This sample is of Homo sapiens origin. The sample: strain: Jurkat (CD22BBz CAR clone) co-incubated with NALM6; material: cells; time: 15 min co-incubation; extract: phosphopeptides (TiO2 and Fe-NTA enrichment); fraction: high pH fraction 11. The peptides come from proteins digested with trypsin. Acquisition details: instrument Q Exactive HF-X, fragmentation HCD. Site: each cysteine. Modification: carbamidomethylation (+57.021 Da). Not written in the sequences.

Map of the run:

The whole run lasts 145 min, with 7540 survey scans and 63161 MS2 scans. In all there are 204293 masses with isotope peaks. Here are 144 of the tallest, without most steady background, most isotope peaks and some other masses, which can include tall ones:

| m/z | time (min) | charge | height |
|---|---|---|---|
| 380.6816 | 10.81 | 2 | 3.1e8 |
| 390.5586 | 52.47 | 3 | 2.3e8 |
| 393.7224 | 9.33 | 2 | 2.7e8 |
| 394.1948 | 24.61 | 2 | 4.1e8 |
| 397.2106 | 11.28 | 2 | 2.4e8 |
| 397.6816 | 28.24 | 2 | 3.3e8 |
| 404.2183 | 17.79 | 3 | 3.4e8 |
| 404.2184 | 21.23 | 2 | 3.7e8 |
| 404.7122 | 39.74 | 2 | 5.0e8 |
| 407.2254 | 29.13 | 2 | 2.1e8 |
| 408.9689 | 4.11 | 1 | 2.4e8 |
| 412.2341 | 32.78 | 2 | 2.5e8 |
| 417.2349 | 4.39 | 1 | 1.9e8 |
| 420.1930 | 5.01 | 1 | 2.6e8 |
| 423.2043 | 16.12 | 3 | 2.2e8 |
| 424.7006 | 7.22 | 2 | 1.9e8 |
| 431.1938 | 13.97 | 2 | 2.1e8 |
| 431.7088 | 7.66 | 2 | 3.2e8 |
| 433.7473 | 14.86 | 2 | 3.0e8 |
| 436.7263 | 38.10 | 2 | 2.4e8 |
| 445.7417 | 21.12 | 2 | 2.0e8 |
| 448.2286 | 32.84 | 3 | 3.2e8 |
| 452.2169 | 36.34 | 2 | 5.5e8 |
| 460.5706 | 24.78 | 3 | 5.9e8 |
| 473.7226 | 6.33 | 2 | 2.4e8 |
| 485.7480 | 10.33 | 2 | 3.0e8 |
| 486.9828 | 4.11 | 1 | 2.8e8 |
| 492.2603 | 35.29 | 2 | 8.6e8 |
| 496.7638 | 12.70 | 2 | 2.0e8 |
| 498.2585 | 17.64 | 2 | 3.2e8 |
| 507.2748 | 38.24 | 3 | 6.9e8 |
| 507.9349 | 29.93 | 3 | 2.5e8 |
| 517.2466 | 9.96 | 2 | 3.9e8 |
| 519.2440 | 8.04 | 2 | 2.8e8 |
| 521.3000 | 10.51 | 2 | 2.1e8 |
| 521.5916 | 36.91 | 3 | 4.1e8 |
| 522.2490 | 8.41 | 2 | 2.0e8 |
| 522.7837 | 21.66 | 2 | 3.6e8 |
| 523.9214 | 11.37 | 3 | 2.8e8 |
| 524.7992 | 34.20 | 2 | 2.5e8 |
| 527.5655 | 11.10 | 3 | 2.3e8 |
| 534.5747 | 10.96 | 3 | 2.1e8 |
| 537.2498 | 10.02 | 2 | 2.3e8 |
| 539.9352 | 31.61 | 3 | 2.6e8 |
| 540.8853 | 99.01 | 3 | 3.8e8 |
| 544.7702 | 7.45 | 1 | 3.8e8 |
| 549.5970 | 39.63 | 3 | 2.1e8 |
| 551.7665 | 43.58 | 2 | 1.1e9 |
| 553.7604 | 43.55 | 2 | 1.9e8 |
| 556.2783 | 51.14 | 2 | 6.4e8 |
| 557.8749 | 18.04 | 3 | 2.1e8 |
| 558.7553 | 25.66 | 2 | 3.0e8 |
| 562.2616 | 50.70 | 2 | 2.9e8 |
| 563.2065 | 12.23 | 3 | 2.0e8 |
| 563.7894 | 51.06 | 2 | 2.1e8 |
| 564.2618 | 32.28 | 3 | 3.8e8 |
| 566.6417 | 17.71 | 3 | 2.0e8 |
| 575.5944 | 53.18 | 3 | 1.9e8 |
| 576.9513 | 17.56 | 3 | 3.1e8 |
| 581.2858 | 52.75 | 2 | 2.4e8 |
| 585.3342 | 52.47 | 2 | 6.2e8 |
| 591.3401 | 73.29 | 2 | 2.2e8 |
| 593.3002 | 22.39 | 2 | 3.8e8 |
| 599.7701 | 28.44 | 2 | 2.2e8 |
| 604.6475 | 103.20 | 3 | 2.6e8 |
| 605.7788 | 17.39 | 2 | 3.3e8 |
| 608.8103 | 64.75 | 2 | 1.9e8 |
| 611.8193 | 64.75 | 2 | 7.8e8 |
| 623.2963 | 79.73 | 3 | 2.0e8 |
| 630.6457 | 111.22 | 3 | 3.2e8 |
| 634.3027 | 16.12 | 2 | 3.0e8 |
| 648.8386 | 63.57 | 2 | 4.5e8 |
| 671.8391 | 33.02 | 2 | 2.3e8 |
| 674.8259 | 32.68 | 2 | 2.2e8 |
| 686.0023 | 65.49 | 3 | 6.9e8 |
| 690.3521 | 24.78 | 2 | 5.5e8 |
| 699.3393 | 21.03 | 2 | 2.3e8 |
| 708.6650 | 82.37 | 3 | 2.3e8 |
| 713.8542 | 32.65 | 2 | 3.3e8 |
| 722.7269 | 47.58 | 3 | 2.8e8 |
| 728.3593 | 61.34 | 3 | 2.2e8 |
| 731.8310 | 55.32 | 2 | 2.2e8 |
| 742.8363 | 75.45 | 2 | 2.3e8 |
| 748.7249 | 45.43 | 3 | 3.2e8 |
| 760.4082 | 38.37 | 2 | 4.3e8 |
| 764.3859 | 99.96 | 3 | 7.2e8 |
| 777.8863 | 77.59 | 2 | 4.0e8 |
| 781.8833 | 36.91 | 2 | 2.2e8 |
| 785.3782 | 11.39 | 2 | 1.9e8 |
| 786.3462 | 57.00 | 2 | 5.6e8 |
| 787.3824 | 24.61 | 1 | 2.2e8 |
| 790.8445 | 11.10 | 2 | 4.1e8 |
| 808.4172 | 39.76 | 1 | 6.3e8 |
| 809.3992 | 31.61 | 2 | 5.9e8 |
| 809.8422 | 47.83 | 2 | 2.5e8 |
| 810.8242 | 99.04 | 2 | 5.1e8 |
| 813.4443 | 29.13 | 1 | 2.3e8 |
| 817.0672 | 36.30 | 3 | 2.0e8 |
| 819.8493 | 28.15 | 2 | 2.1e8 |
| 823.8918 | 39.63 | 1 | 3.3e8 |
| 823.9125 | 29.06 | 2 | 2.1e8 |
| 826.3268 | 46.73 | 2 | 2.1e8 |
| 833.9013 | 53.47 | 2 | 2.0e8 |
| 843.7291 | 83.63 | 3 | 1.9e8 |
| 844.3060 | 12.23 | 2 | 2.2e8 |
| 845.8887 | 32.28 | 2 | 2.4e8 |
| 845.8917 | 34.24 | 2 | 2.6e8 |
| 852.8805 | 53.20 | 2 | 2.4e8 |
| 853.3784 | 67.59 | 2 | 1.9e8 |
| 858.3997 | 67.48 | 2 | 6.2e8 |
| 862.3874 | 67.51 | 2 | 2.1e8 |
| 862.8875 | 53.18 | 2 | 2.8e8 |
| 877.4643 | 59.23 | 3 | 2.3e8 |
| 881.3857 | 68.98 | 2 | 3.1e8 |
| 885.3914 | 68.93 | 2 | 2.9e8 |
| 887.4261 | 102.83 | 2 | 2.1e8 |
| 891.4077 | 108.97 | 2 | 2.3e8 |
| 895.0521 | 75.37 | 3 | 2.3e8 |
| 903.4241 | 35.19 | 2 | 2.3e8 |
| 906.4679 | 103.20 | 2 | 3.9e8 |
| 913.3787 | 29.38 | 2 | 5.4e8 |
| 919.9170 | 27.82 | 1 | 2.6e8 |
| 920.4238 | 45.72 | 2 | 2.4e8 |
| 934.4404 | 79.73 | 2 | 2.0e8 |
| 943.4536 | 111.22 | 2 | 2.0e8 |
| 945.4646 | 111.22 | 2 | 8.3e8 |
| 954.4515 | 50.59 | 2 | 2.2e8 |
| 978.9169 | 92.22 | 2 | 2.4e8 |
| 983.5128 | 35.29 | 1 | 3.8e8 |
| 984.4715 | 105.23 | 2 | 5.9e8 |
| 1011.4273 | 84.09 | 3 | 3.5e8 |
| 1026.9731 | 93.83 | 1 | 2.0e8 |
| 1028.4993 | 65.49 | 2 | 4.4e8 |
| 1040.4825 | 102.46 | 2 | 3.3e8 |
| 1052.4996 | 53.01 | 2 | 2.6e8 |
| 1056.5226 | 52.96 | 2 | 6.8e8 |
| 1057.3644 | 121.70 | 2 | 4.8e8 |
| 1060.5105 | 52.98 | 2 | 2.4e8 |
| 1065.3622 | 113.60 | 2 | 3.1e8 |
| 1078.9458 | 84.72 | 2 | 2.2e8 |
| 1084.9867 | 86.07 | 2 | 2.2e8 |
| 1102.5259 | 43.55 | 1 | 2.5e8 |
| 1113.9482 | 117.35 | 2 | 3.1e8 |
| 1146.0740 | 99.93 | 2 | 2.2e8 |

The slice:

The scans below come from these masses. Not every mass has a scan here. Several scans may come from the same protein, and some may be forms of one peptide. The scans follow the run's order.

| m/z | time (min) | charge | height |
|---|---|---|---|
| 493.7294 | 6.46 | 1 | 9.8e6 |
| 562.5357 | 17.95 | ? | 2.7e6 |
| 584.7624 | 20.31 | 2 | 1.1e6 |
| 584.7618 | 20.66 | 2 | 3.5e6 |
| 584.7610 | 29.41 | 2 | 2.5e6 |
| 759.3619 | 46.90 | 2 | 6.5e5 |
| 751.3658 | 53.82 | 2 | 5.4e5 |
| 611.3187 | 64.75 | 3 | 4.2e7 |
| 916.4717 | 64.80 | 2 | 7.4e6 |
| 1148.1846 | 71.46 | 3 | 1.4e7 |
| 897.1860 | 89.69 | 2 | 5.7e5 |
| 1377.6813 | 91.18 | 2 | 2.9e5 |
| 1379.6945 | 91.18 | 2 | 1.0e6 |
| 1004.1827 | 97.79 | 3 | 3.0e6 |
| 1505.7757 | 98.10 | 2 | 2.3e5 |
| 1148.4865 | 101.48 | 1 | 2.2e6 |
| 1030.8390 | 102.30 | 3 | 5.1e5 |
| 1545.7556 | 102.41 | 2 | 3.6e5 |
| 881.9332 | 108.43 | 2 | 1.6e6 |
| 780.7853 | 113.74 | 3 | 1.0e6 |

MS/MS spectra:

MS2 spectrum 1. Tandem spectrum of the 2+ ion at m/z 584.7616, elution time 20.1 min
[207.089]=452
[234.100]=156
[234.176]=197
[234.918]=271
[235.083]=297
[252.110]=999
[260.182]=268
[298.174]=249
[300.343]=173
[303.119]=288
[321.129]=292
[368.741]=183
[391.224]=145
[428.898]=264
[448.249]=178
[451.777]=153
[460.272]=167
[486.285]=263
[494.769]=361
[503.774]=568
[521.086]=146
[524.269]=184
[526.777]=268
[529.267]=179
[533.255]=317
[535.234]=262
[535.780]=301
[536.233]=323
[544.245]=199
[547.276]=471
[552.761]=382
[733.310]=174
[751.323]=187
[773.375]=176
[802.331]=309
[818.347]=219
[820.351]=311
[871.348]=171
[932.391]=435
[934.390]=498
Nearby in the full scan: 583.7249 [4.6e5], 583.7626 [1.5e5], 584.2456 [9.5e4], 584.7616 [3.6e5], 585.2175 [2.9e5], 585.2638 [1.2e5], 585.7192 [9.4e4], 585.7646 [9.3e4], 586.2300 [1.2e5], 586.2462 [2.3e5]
Annotated peaks:
- y(2), 298.174
- y(4), 524.269
- b(2), 260.182
- b(3), 391.224
- b(7), 871.348
- y(2)-CH4SO, 234.176
- y(4)-CH4SO, 460.272
- b(5)-H3PO4, 547.276
- b(7)-H3PO4, 773.375
- prec-CH4SO 2+, 552.761
Sequence: R(+6)PMSS(ph)PEM(ox)K(+4) - moderate, 75%; R(+6)PMS(ph)SPEM(ox)K(+4) - very weak, 25%

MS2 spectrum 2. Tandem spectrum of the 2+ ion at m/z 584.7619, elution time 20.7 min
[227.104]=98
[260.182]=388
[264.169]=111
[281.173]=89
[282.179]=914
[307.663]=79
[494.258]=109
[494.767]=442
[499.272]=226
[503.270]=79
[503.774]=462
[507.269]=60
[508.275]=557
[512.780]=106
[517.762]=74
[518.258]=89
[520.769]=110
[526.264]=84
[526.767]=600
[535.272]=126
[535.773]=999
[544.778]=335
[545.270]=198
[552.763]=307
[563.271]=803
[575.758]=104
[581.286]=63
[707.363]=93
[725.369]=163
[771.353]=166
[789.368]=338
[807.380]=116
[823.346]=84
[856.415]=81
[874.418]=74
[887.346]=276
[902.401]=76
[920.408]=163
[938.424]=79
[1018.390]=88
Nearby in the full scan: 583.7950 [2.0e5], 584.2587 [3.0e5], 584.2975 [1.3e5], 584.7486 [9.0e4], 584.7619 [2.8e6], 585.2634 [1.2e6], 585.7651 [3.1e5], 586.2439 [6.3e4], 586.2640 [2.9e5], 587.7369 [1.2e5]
Annotated peaks:
- y(2), 282.179
- y(4), 508.275
- b(2), 260.182
- b(7), 887.346
- b(8), 1018.390
- y(2)-H2O, 264.169
- b(5)-H3PO4, 563.271
- b(7)-H3PO4, 789.368
- b(7)-CH4SO, 823.346
- b(8)-H3PO4, 920.408
- prec-H3PO4 2+, 535.773
- prec-CH4SO 2+, 552.763
- prec-H2O 2+, 575.758
- internal-PE, 227.104
Sequence: R(+6)PM(ox)SS(ph)PEMK(+4) - strong, 95%

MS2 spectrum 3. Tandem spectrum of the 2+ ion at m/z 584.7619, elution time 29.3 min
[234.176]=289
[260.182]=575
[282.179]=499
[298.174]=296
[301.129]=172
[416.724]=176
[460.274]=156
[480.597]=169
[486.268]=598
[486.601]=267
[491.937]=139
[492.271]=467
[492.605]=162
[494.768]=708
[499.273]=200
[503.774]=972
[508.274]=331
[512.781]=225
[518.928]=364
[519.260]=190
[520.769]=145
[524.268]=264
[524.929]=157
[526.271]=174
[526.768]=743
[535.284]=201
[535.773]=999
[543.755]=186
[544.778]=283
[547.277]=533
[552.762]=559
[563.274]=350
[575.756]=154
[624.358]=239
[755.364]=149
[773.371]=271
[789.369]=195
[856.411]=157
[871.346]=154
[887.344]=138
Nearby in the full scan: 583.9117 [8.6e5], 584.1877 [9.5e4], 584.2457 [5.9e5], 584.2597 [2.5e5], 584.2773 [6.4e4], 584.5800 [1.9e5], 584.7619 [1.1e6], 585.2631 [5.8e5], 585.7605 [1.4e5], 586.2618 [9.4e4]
Annotated peaks:
- y(2), 298.174
- y(4), 524.268
- b(2), 260.182
- b(7), 871.346
- y(2)-CH4SO, 234.176
- y(4)-CH4SO, 460.274
- b(5)-H3PO4, 547.277
- b(7)-H3PO4, 773.371
- prec-H3PO4 2+, 535.773
- prec-CH4SO 2+, 552.762
- prec-H2O 2+, 575.756
Sequence: R(+6)PMSS(ph)PEM(ox)K(+4) - very weak, 30%; R(+6)PMS(ph)SPEM(ox)K(+4) - very weak, 15%

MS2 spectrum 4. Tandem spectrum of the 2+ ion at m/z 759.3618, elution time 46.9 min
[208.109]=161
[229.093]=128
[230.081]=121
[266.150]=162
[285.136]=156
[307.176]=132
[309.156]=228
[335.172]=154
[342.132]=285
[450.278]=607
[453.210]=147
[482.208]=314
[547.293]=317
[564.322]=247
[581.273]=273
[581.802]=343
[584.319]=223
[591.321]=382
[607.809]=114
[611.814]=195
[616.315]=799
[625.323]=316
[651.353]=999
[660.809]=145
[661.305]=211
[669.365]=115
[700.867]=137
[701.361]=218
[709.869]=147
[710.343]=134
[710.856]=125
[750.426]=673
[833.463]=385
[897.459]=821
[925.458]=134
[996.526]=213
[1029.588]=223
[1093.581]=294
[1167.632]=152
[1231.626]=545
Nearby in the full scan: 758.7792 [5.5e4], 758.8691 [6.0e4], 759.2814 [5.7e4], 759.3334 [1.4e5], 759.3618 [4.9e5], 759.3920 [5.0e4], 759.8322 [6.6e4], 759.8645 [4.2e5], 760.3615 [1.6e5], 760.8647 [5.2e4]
Annotated peaks:
- y(4), 450.278
- y(5), 564.322
- y(6), 651.353
- y(7), 750.426
- y(8), 897.459
- y(9), 996.526
- y(10), 1093.581
- y(10) 2+, 547.293
- y(8)-CH4SO, 833.463
- y(10)-CH4SO, 1029.588
- y(11)-H3PO4 2+, 581.802
- y(12)-H3PO4 2+, 625.323
Sequence: VASS(ph)PVM(ox)VSNPATR(+6) - strong, 95%; VAS(ph)SPVM(ox)VSNPATR(+6) - very weak, 5%

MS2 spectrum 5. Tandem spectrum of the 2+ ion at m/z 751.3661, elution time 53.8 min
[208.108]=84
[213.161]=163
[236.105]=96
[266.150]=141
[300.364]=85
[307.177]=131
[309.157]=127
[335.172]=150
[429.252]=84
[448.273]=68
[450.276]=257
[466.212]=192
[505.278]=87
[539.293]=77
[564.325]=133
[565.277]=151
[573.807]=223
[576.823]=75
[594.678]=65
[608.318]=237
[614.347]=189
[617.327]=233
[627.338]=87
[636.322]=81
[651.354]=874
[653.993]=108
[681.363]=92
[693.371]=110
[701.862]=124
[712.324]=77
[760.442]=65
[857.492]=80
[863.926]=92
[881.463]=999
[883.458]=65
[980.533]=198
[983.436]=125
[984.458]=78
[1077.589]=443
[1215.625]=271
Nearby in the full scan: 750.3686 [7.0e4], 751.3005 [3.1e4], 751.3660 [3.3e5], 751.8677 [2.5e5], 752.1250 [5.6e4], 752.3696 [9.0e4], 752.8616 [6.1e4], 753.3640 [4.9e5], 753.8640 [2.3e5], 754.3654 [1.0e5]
Against scan 4, the neutral mass is about 15.99 Da lighter. The peaks in common include that scan's y(4), y(5) and y(6). Moved by the same mass, divided by the ion's charge: that scan's y(8) to 881.463, y(9) to 980.533, y(10) to 1077.589, y(10) 2+ to 539.293.
Annotated peaks:
- y(4), 450.276
- y(5), 564.325
- y(6), 651.354
- y(8), 881.463
- y(9), 980.533
- y(10), 1077.589
- y(10) 2+, 539.293
- y(11)-H3PO4 2+, 573.807
- y(12)-H3PO4 2+, 617.327
Sequence: VASS(ph)PVMVSNPATR(+6) - very strong, 98%

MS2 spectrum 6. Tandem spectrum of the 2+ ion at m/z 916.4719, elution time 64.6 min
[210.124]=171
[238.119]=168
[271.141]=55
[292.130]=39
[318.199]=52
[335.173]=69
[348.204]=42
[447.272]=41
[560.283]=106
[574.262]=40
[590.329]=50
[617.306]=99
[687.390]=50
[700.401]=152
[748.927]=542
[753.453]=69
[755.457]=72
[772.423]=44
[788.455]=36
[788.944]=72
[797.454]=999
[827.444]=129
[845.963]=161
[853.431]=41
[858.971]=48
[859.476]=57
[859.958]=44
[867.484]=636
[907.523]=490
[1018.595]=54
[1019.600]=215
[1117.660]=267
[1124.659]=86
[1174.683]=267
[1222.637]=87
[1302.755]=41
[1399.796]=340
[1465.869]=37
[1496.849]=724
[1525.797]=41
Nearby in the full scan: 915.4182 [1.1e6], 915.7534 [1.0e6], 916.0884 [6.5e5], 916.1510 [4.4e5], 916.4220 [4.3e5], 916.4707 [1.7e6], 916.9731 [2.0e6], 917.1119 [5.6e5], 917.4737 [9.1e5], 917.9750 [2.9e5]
Annotated peaks:
- y(2), 318.199
- y(7), 753.453
- y(9), 907.523
- y(11), 1117.660
- y(12), 1174.683
- y(14), 1399.796
- y(14) 2+, 700.401
- y(15), 1496.849
- y(15) 2+, 748.927
- y(16) 2+, 797.454
- y(16)-NH3 2+, 788.944
- b(3)-H3PO4, 238.119
- b(4)-H3PO4, 335.173
- b(6)-H3PO4, 560.283
- b(7)-H3PO4, 617.306
- b(9)-H3PO4, 827.444
- prec-H3PO4 2+, 867.484
- internal-PPQGPL, 590.329
Sequence: AS(ph)PPPQGPLPGPPGALHR(+6) - very strong, 99%

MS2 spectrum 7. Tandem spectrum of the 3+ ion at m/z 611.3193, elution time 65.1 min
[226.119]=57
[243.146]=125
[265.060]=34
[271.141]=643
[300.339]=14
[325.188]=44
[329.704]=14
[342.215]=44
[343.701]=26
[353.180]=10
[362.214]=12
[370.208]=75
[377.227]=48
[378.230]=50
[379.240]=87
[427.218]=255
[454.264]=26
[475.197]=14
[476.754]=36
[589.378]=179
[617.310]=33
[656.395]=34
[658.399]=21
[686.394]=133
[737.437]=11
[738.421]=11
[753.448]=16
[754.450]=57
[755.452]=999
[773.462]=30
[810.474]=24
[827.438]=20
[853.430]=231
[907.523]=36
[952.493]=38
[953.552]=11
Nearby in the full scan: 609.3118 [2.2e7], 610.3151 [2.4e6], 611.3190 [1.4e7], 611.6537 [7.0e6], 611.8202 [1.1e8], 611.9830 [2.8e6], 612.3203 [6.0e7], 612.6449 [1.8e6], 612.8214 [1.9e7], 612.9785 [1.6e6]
Annotated peaks:
- y(6), 656.395
- y(7), 753.448
- y(7) 2+, 377.227
- y(8), 810.474
- y(9), 907.523
- y(9) 2+, 454.264
- b(7)-H3PO4, 617.310
- b(9)-H3PO4, 827.438
Sequence: AS(ph)PPPQGPLPGPPGALHR(+6) - strong, 85%

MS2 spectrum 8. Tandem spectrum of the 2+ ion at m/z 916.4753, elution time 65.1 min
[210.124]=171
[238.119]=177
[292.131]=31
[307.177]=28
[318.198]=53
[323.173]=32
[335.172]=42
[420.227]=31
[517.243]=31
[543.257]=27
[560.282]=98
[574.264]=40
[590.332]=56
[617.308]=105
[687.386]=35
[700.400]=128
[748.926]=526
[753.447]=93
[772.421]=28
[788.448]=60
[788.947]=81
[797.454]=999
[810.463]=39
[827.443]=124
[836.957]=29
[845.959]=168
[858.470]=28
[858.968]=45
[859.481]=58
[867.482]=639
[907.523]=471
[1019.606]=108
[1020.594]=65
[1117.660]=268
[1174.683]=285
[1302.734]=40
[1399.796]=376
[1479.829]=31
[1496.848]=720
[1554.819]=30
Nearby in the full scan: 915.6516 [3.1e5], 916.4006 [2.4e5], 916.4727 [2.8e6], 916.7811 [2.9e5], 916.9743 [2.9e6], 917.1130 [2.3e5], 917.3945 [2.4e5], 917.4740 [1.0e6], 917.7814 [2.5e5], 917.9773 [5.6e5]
The same neutral mass as scan 7, in a different charge state and at about the same time. The peaks in common include that scan's y(7), y(8) and y(9).
Annotated peaks:
- y(2), 318.198
- y(7), 753.447
- y(8), 810.463
- y(9), 907.523
- y(11), 1117.660
- y(12), 1174.683
- y(13), 1302.734
- y(14), 1399.796
- y(14) 2+, 700.400
- y(15), 1496.848
- y(15) 2+, 748.926
- y(16) 2+, 797.454
- y(15)-NH3, 1479.829
- y(16)-NH3 2+, 788.947
- b(3)-H3PO4, 238.119
- b(4)-H3PO4, 335.172
- b(6)-H3PO4, 560.282
- b(7)-H3PO4, 617.308
- b(9)-H3PO4, 827.443
- prec-H3PO4 2+, 867.482
- internal-PPQ, 323.173
- internal-PPPQ, 420.227
- internal-PPQGPL, 590.332
Sequence: AS(ph)PPPQGPLPGPPGALHR(+6) - very strong, 99%

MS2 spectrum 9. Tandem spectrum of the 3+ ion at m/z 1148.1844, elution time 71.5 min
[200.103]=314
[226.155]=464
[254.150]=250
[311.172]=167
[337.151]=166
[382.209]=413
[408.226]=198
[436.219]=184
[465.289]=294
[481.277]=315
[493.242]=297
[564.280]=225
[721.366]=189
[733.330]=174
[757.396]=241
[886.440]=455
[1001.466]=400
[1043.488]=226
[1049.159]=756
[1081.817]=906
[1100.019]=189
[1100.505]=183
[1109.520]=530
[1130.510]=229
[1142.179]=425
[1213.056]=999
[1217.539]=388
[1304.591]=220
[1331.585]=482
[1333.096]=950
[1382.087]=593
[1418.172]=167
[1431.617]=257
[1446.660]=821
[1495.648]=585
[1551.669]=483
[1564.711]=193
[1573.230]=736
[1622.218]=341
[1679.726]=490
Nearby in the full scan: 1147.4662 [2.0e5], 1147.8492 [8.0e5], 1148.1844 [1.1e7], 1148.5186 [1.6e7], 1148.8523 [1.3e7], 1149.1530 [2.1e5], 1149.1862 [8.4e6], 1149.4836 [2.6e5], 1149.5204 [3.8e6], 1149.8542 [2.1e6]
Annotated peaks:
- y(5), 465.289
- y(7), 757.396
- y(8), 886.440
- y(9), 1001.466
- y(10), 1130.510
- y(11), 1217.539
- y(12), 1331.585
- y(14), 1551.669
- y(16), 1679.726
- y(22) 2+, 1213.056
- y(26) 2+, 1382.087
- y(27) 2+, 1431.617
- y(29) 2+, 1495.648
- y(32) 2+, 1622.218
- y(32) 3+, 1081.817
- b(2), 200.103
- y(25)-H3PO4 2+, 1304.591
- y(26)-H3PO4 2+, 1333.096
- y(29)-H3PO4 2+, 1446.660
- y(32)-H3PO4 2+, 1573.230
- b(4)-NH3, 337.151
- b(5)-NH3, 436.219
- b(6)-NH3, 493.242
- b(7)-NH3, 564.280
- prec-H2O 3+, 1142.179
- internal-PGV, 254.150
- internal-PGVG, 311.172
- internal-PGVGA, 382.209
- internal-PGVGAV, 481.277
Sequence: QAPGVGAVGGGS(ph)PER(+6)EEVGAGYNSEDEYEAAAAR(+6) - very strong, 99%

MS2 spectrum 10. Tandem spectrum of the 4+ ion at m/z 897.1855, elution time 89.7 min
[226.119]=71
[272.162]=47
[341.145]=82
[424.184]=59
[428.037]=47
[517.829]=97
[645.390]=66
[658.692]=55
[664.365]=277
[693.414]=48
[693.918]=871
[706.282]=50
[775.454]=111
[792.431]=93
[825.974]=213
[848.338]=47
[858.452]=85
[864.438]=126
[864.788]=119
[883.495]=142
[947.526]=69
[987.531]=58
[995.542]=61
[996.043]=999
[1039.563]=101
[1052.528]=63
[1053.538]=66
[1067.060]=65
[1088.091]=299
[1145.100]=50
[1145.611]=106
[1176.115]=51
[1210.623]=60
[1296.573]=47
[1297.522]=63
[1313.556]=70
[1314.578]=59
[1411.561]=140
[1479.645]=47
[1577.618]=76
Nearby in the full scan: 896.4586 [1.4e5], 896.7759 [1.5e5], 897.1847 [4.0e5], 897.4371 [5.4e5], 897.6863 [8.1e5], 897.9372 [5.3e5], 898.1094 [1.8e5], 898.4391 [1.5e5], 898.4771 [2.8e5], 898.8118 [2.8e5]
Annotated peaks: none made
Sequence: unidentified

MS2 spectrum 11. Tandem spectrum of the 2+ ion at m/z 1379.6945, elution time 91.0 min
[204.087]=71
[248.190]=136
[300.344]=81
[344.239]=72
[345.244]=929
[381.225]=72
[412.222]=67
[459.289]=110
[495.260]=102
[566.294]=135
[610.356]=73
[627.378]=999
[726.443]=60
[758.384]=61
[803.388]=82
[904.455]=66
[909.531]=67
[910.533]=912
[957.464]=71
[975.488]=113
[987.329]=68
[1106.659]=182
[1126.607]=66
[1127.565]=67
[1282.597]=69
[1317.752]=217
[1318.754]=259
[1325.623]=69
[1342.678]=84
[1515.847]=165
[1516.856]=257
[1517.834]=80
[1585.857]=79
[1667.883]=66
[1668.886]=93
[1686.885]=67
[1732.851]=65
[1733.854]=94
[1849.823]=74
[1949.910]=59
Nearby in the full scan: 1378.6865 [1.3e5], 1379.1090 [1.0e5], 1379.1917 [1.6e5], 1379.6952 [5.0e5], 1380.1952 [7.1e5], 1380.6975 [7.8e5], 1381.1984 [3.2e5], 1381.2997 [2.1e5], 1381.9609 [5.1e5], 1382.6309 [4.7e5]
Annotated peaks:
- y(2), 248.190
- y(3), 345.244
- y(4), 459.289
- y(6), 627.378
- y(7), 726.443
- y(9), 910.533
- y(11), 1106.659
- y(13), 1317.752
- y(15), 1515.847
- b(8), 803.388
- b(9), 904.455
- b(10), 975.488
- y(6)-NH3, 610.356
- b(10)-H2O, 957.464
- internal-PATAA, 412.222
- internal-PSVPAN, 566.294
- y(13) isotope, 1318.754
- y(15) isotope, 1516.856
Sequence: YDIPATAATATS(ph)PTPNPVPSVPANPPK(+4) - moderate, 75%; YDIPATAATAT(ph)SPTPNPVPSVPANPPK(+4) - very weak, 10%

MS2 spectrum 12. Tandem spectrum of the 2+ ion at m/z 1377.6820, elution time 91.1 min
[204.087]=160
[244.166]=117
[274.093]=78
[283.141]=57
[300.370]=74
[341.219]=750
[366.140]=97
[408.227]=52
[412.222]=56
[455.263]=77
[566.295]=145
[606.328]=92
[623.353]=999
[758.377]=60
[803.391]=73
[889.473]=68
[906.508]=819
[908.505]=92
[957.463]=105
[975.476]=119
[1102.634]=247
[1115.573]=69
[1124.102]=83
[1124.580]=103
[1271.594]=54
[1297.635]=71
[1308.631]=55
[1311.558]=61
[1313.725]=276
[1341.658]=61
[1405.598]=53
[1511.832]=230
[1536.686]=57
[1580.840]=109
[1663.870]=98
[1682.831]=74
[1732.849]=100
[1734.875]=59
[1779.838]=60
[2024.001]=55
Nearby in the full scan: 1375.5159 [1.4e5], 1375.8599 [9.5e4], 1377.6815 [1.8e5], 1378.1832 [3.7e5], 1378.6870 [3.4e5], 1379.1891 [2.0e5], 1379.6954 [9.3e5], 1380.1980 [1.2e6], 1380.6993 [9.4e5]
Annotated peaks:
- y(2), 244.166
- y(3), 341.219
- y(4), 455.263
- y(6), 623.353
- y(9), 906.508
- y(11), 1102.634
- y(13), 1313.725
- y(15), 1511.832
- b(8), 803.391
- b(10), 975.476
- y(6)-NH3, 606.328
- y(9)-NH3, 889.473
- y(16)-H3PO4, 1580.840
- b(10)-H2O, 957.463
- internal-PAN, 283.141
- internal-PNPV, 408.227
- internal-PATAA, 412.222
- internal-PSVPAN, 566.295
Sequence: YDIPATAATATS(ph)PTPNPVPSVPANPPK - strong, 85%

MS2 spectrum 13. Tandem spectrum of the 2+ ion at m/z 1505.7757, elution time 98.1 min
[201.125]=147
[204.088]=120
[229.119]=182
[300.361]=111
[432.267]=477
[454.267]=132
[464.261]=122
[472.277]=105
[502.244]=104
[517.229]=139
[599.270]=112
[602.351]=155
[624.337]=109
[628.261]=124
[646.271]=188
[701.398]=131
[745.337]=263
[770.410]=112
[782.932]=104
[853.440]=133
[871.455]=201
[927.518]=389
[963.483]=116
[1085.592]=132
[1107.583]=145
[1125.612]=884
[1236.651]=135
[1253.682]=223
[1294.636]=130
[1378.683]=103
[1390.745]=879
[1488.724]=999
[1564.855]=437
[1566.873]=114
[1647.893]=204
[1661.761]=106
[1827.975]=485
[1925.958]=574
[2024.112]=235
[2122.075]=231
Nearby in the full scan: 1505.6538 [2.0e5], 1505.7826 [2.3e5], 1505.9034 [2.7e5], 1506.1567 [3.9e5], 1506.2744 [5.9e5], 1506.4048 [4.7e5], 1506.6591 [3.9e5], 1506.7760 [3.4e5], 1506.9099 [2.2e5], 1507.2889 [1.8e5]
Annotated peaks:
- y(4), 432.267
- y(5), 599.270
- y(11), 1294.636
- y(13), 1488.724
- y(18), 1925.958
- y(18) 2+, 963.483
- y(20), 2122.075
- b(5), 472.277
- b(7), 701.398
- b(11), 1085.592
- y(13)-H3PO4, 1390.745
- y(18)-H3PO4, 1827.975
- y(20)-H3PO4, 2024.112
- b(5)-H2O, 454.267
- b(8)-H2O, 770.410
- b(9)-H2O, 871.455
- internal-VT, 201.125
Sequence: AVTTVTQSTPVPGPSVPPPEELQVS(ph)PGPR(+6) - strong, 90%

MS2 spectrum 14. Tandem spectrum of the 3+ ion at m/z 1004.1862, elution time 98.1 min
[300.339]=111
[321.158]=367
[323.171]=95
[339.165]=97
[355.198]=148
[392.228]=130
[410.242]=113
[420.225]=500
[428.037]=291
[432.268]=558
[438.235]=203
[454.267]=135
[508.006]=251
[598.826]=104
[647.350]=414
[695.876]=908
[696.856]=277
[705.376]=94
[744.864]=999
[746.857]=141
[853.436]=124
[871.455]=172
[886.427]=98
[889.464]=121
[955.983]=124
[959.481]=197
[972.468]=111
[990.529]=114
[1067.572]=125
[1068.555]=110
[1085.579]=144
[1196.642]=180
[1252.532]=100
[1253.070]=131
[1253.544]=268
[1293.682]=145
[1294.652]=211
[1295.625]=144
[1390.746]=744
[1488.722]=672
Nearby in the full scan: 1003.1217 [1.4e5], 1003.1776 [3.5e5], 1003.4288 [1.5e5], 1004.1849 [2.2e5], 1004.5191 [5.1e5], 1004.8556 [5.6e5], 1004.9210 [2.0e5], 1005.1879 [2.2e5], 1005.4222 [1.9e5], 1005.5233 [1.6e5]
The same neutral mass as scan 13, in a different charge state and at about the same time. Recurring here: that scan's b(11), y(4) and y(13).
Annotated peaks:
- y(4), 432.268
- y(13), 1488.722
- y(13) 2+, 744.864
- b(9), 889.464
- b(11), 1085.579
- y(11)-H3PO4, 1196.642
- y(11)-H3PO4 2+, 598.826
- y(12)-H3PO4, 1293.682
- y(12)-H3PO4 2+, 647.350
- y(13)-H3PO4, 1390.746
- y(13)-H3PO4 2+, 695.876
- b(4)-H2O, 355.198
- b(5)-H2O, 454.267
- b(9)-H2O, 871.455
- b(11)-H2O, 1067.572
- b(11)-NH3, 1068.555
- internal-PGPS, 339.165
- internal-PGPSV, 438.235
Sequence: AVTTVTQSTPVPGPSVPPPEELQVS(ph)PGPR(+6) - strong, 90%

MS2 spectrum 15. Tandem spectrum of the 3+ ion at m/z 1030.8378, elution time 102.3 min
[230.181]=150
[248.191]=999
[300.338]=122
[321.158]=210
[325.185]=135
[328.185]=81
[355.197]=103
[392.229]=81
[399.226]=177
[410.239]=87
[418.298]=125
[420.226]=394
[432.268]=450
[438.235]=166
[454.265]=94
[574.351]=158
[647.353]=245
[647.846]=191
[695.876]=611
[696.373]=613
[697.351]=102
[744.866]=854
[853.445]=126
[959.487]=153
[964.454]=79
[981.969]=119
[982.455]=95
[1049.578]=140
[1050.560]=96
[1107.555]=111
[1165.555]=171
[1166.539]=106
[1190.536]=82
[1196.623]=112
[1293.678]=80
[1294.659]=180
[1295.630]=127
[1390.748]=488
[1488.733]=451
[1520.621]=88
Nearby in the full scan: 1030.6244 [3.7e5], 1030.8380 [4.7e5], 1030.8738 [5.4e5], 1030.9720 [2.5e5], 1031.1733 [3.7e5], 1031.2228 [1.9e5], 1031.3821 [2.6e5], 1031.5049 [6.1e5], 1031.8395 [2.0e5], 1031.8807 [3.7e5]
Annotated peaks:
- y(4), 432.268
- y(13), 1488.733
- y(13) 2+, 744.866
- b(11), 1165.555
- y(11)-H3PO4, 1196.623
- y(12)-H3PO4, 1293.678
- y(12)-H3PO4 2+, 647.353
- y(13)-H3PO4, 1390.748
- y(13)-H3PO4 2+, 695.876
- b(4)-H2O, 355.197
- b(5)-H2O, 454.265
- internal-PGPSV, 438.235
- y(13)-H3PO4 2+ isotope, 696.373
Sequence: AVTTVTQST(ph)PVPGPSVPPPEELQVS(ph)PGPR(+6) - very weak, 20%; AVTTVTQS(ph)TPVPGPSVPPPEELQVS(ph)PGPR(+6) - very weak, 15%; AVTTVT(ph)QSTPVPGPSVPPPEELQVS(ph)PGPR(+6) - very weak, 10%; AVTT(ph)VTQSTPVPGPSVPPPEELQVS(ph)PGPR(+6) - very weak, 5%

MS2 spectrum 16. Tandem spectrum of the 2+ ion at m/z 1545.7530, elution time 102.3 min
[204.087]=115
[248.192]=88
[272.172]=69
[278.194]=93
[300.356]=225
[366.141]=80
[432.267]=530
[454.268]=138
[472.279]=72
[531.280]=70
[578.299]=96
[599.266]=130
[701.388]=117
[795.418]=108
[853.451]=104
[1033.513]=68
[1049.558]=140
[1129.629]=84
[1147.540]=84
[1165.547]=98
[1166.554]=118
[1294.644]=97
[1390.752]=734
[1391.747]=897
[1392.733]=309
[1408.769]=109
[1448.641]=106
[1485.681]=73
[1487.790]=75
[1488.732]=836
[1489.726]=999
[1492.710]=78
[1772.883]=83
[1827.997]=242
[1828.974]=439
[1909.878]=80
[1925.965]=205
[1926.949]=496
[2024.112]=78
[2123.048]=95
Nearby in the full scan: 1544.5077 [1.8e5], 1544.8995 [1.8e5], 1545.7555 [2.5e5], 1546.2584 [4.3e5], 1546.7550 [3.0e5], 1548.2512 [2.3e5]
Against scan 13, this peptide measures about 79.95 Da heavier. The peaks in common include scan 13's b(5), b(7), y(4), y(5), y(11), y(13) and y(18). Moved by the same mass: scan 13's b(11) to 1165.547.
Annotated peaks:
- y(2), 278.194
- y(4), 432.267
- y(5), 599.266
- y(11), 1294.644
- y(13), 1488.732
- y(18), 1925.965
- b(5), 472.279
- b(7), 701.388
- b(11), 1165.547
- y(13)-H3PO4, 1390.752
- y(18)-H3PO4, 1827.997
- y(20)-H3PO4, 2024.112
- b(5)-H2O, 454.268
- b(11)-H2O, 1147.540
- b(15)-H2O, 1485.681
- b(11) isotope, 1166.554
- y(13)-H3PO4 isotope, 1391.747
- y(13) isotope, 1489.726
Sequence: AVTTVTQST(ph)PVPGPSVPPPEELQVS(ph)PGPR(+6) - weak, 60%; AVTTVTQS(ph)TPVPGPSVPPPEELQVS(ph)PGPR(+6) - very weak, 30%

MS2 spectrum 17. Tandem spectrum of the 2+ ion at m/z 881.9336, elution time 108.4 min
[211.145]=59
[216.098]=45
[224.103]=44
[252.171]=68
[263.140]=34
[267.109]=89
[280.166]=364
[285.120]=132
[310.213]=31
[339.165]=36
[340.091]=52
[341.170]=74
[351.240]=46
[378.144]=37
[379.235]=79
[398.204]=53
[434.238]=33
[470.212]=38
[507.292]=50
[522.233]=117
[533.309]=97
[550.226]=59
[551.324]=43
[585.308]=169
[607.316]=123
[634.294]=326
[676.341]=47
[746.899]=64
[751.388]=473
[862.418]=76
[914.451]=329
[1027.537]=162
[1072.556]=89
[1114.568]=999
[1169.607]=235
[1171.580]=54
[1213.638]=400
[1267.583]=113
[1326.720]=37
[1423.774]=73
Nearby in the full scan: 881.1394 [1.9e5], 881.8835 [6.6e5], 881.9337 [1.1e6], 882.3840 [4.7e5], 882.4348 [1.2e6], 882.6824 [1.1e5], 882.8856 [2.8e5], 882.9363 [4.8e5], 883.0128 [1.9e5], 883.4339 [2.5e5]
Annotated peaks:
- y(2), 341.170
- y(3), 470.212
- y(6), 751.388
- y(7), 914.451
- y(8), 1027.537
- y(9), 1114.568
- y(10), 1213.638
- y(10) 2+, 607.316
- y(11), 1326.720
- y(12), 1423.774
- b(3), 340.091
- b(5), 550.226
- y(13)-H3PO4 2+, 746.899
- b(4)-H3PO4, 339.165
- b(6)-H3PO4, 551.324
- a(5), 522.233
- internal-PL, 211.145
- internal-PLV, 310.213
- internal-S(ph)PL, 378.144
Sequence: ATS(ph)PLVSLYPALECR(+6) - strong, 95%

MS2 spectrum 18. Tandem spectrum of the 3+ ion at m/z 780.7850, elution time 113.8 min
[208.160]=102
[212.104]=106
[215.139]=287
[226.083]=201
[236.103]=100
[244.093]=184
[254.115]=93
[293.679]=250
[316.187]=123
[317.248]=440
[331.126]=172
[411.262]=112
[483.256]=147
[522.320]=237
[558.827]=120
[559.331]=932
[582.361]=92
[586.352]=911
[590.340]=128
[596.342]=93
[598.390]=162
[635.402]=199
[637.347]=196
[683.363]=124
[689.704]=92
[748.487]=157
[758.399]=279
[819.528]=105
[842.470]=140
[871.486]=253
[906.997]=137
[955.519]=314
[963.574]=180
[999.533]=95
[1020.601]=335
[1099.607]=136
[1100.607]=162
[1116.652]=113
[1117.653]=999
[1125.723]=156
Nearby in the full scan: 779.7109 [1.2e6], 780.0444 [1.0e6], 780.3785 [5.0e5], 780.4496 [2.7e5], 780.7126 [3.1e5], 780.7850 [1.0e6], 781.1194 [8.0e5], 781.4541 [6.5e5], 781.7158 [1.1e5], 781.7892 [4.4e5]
Annotated peaks:
- y(2), 208.160
- y(5), 522.320
- y(6), 635.402
- y(7), 748.487
- y(8), 819.528
- y(10), 963.574
- y(11), 1020.601
- y(12), 1117.653
- y(12) 2+, 559.331
- b(2), 215.139
- b(3), 316.187
- b(4)-H2O, 411.262
- b(11)-H3PO4, 1125.723
- internal-PGG, 212.104
- internal-PGGSAL, 483.256
Sequence: TITLVK(+4)S(ph)PISVPGGSALISNLGK(+4) - strong, 85%; TITLVK(+4)SPIS(ph)VPGGSALISNLGK(+4) - very weak, 15%

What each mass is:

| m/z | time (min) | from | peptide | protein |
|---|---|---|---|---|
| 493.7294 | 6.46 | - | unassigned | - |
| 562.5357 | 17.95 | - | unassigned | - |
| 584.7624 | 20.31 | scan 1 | R(+6)PMSS(ph)PEM(ox)K(+4) (site uncertain) | HCFC1 |
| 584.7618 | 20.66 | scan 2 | R(+6)PM(ox)SS(ph)PEMK(+4) | HCFC1 |
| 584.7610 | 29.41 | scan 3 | R(+6)PMSS(ph)PEM(ox)K(+4) (only a guess) | HCFC1, if the peptide is right |
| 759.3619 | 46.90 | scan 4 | VASS(ph)PVM(ox)VSNPATR(+6) (site uncertain) | HCFC1 |
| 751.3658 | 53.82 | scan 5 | VASS(ph)PVMVSNPATR(+6) | HCFC1 |
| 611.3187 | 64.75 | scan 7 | AS(ph)PPPQGPLPGPPGALHR(+6) | OTUD5 |
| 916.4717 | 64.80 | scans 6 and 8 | AS(ph)PPPQGPLPGPPGALHR(+6) | OTUD5 |
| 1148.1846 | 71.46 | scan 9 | QAPGVGAVGGGS(ph)PER(+6)EEVGAGYNSEDEYEAAAAR(+6) | OTUD5 |
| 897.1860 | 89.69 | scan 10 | unassigned | - |
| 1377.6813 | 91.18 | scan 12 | YDIPATAATATS(ph)PTPNPVPSVPANPPK | HCFC1 |
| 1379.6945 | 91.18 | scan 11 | YDIPATAATATS(ph)PTPNPVPSVPANPPK(+4) (site uncertain) | HCFC1 |
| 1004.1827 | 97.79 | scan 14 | AVTTVTQSTPVPGPSVPPPEELQVS(ph)PGPR(+6) | HCFC1 |
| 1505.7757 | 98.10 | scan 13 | AVTTVTQSTPVPGPSVPPPEELQVS(ph)PGPR(+6) | HCFC1 |
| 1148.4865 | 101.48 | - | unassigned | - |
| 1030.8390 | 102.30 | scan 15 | AVTTVTQST(ph)PVPGPSVPPPEELQVS(ph)PGPR(+6) (only a guess) | HCFC1, if the peptide is right |
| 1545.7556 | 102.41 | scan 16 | AVTTVTQST(ph)PVPGPSVPPPEELQVS(ph)PGPR(+6) (site uncertain) | HCFC1 |
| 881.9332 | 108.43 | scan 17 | ATS(ph)PLVSLYPALECR(+6) | OTUD5 |
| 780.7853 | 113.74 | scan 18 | TITLVK(+4)S(ph)PISVPGGSALISNLGK(+4) (site uncertain) | HCFC1 |

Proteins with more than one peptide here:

- Scans 1, 2, 4, 5, 11, 12, 13, 14, 16 and 18: 5 peptides of Host cell factor 1 (HCFC1, P51610). These scans cover residues 400-426, 595-608, 660-682, 1483-1511 and 2016-2024 of its 2035 residues. Scans 3 and 15 may belong here too.
- Scans 6, 7, 8, 9 and 17: 3 peptides of OTU domain-containing protein 5 (OTUD5, Q96G74). These scans cover residues 63-80, 154-187 and 506-520 of its 571 residues.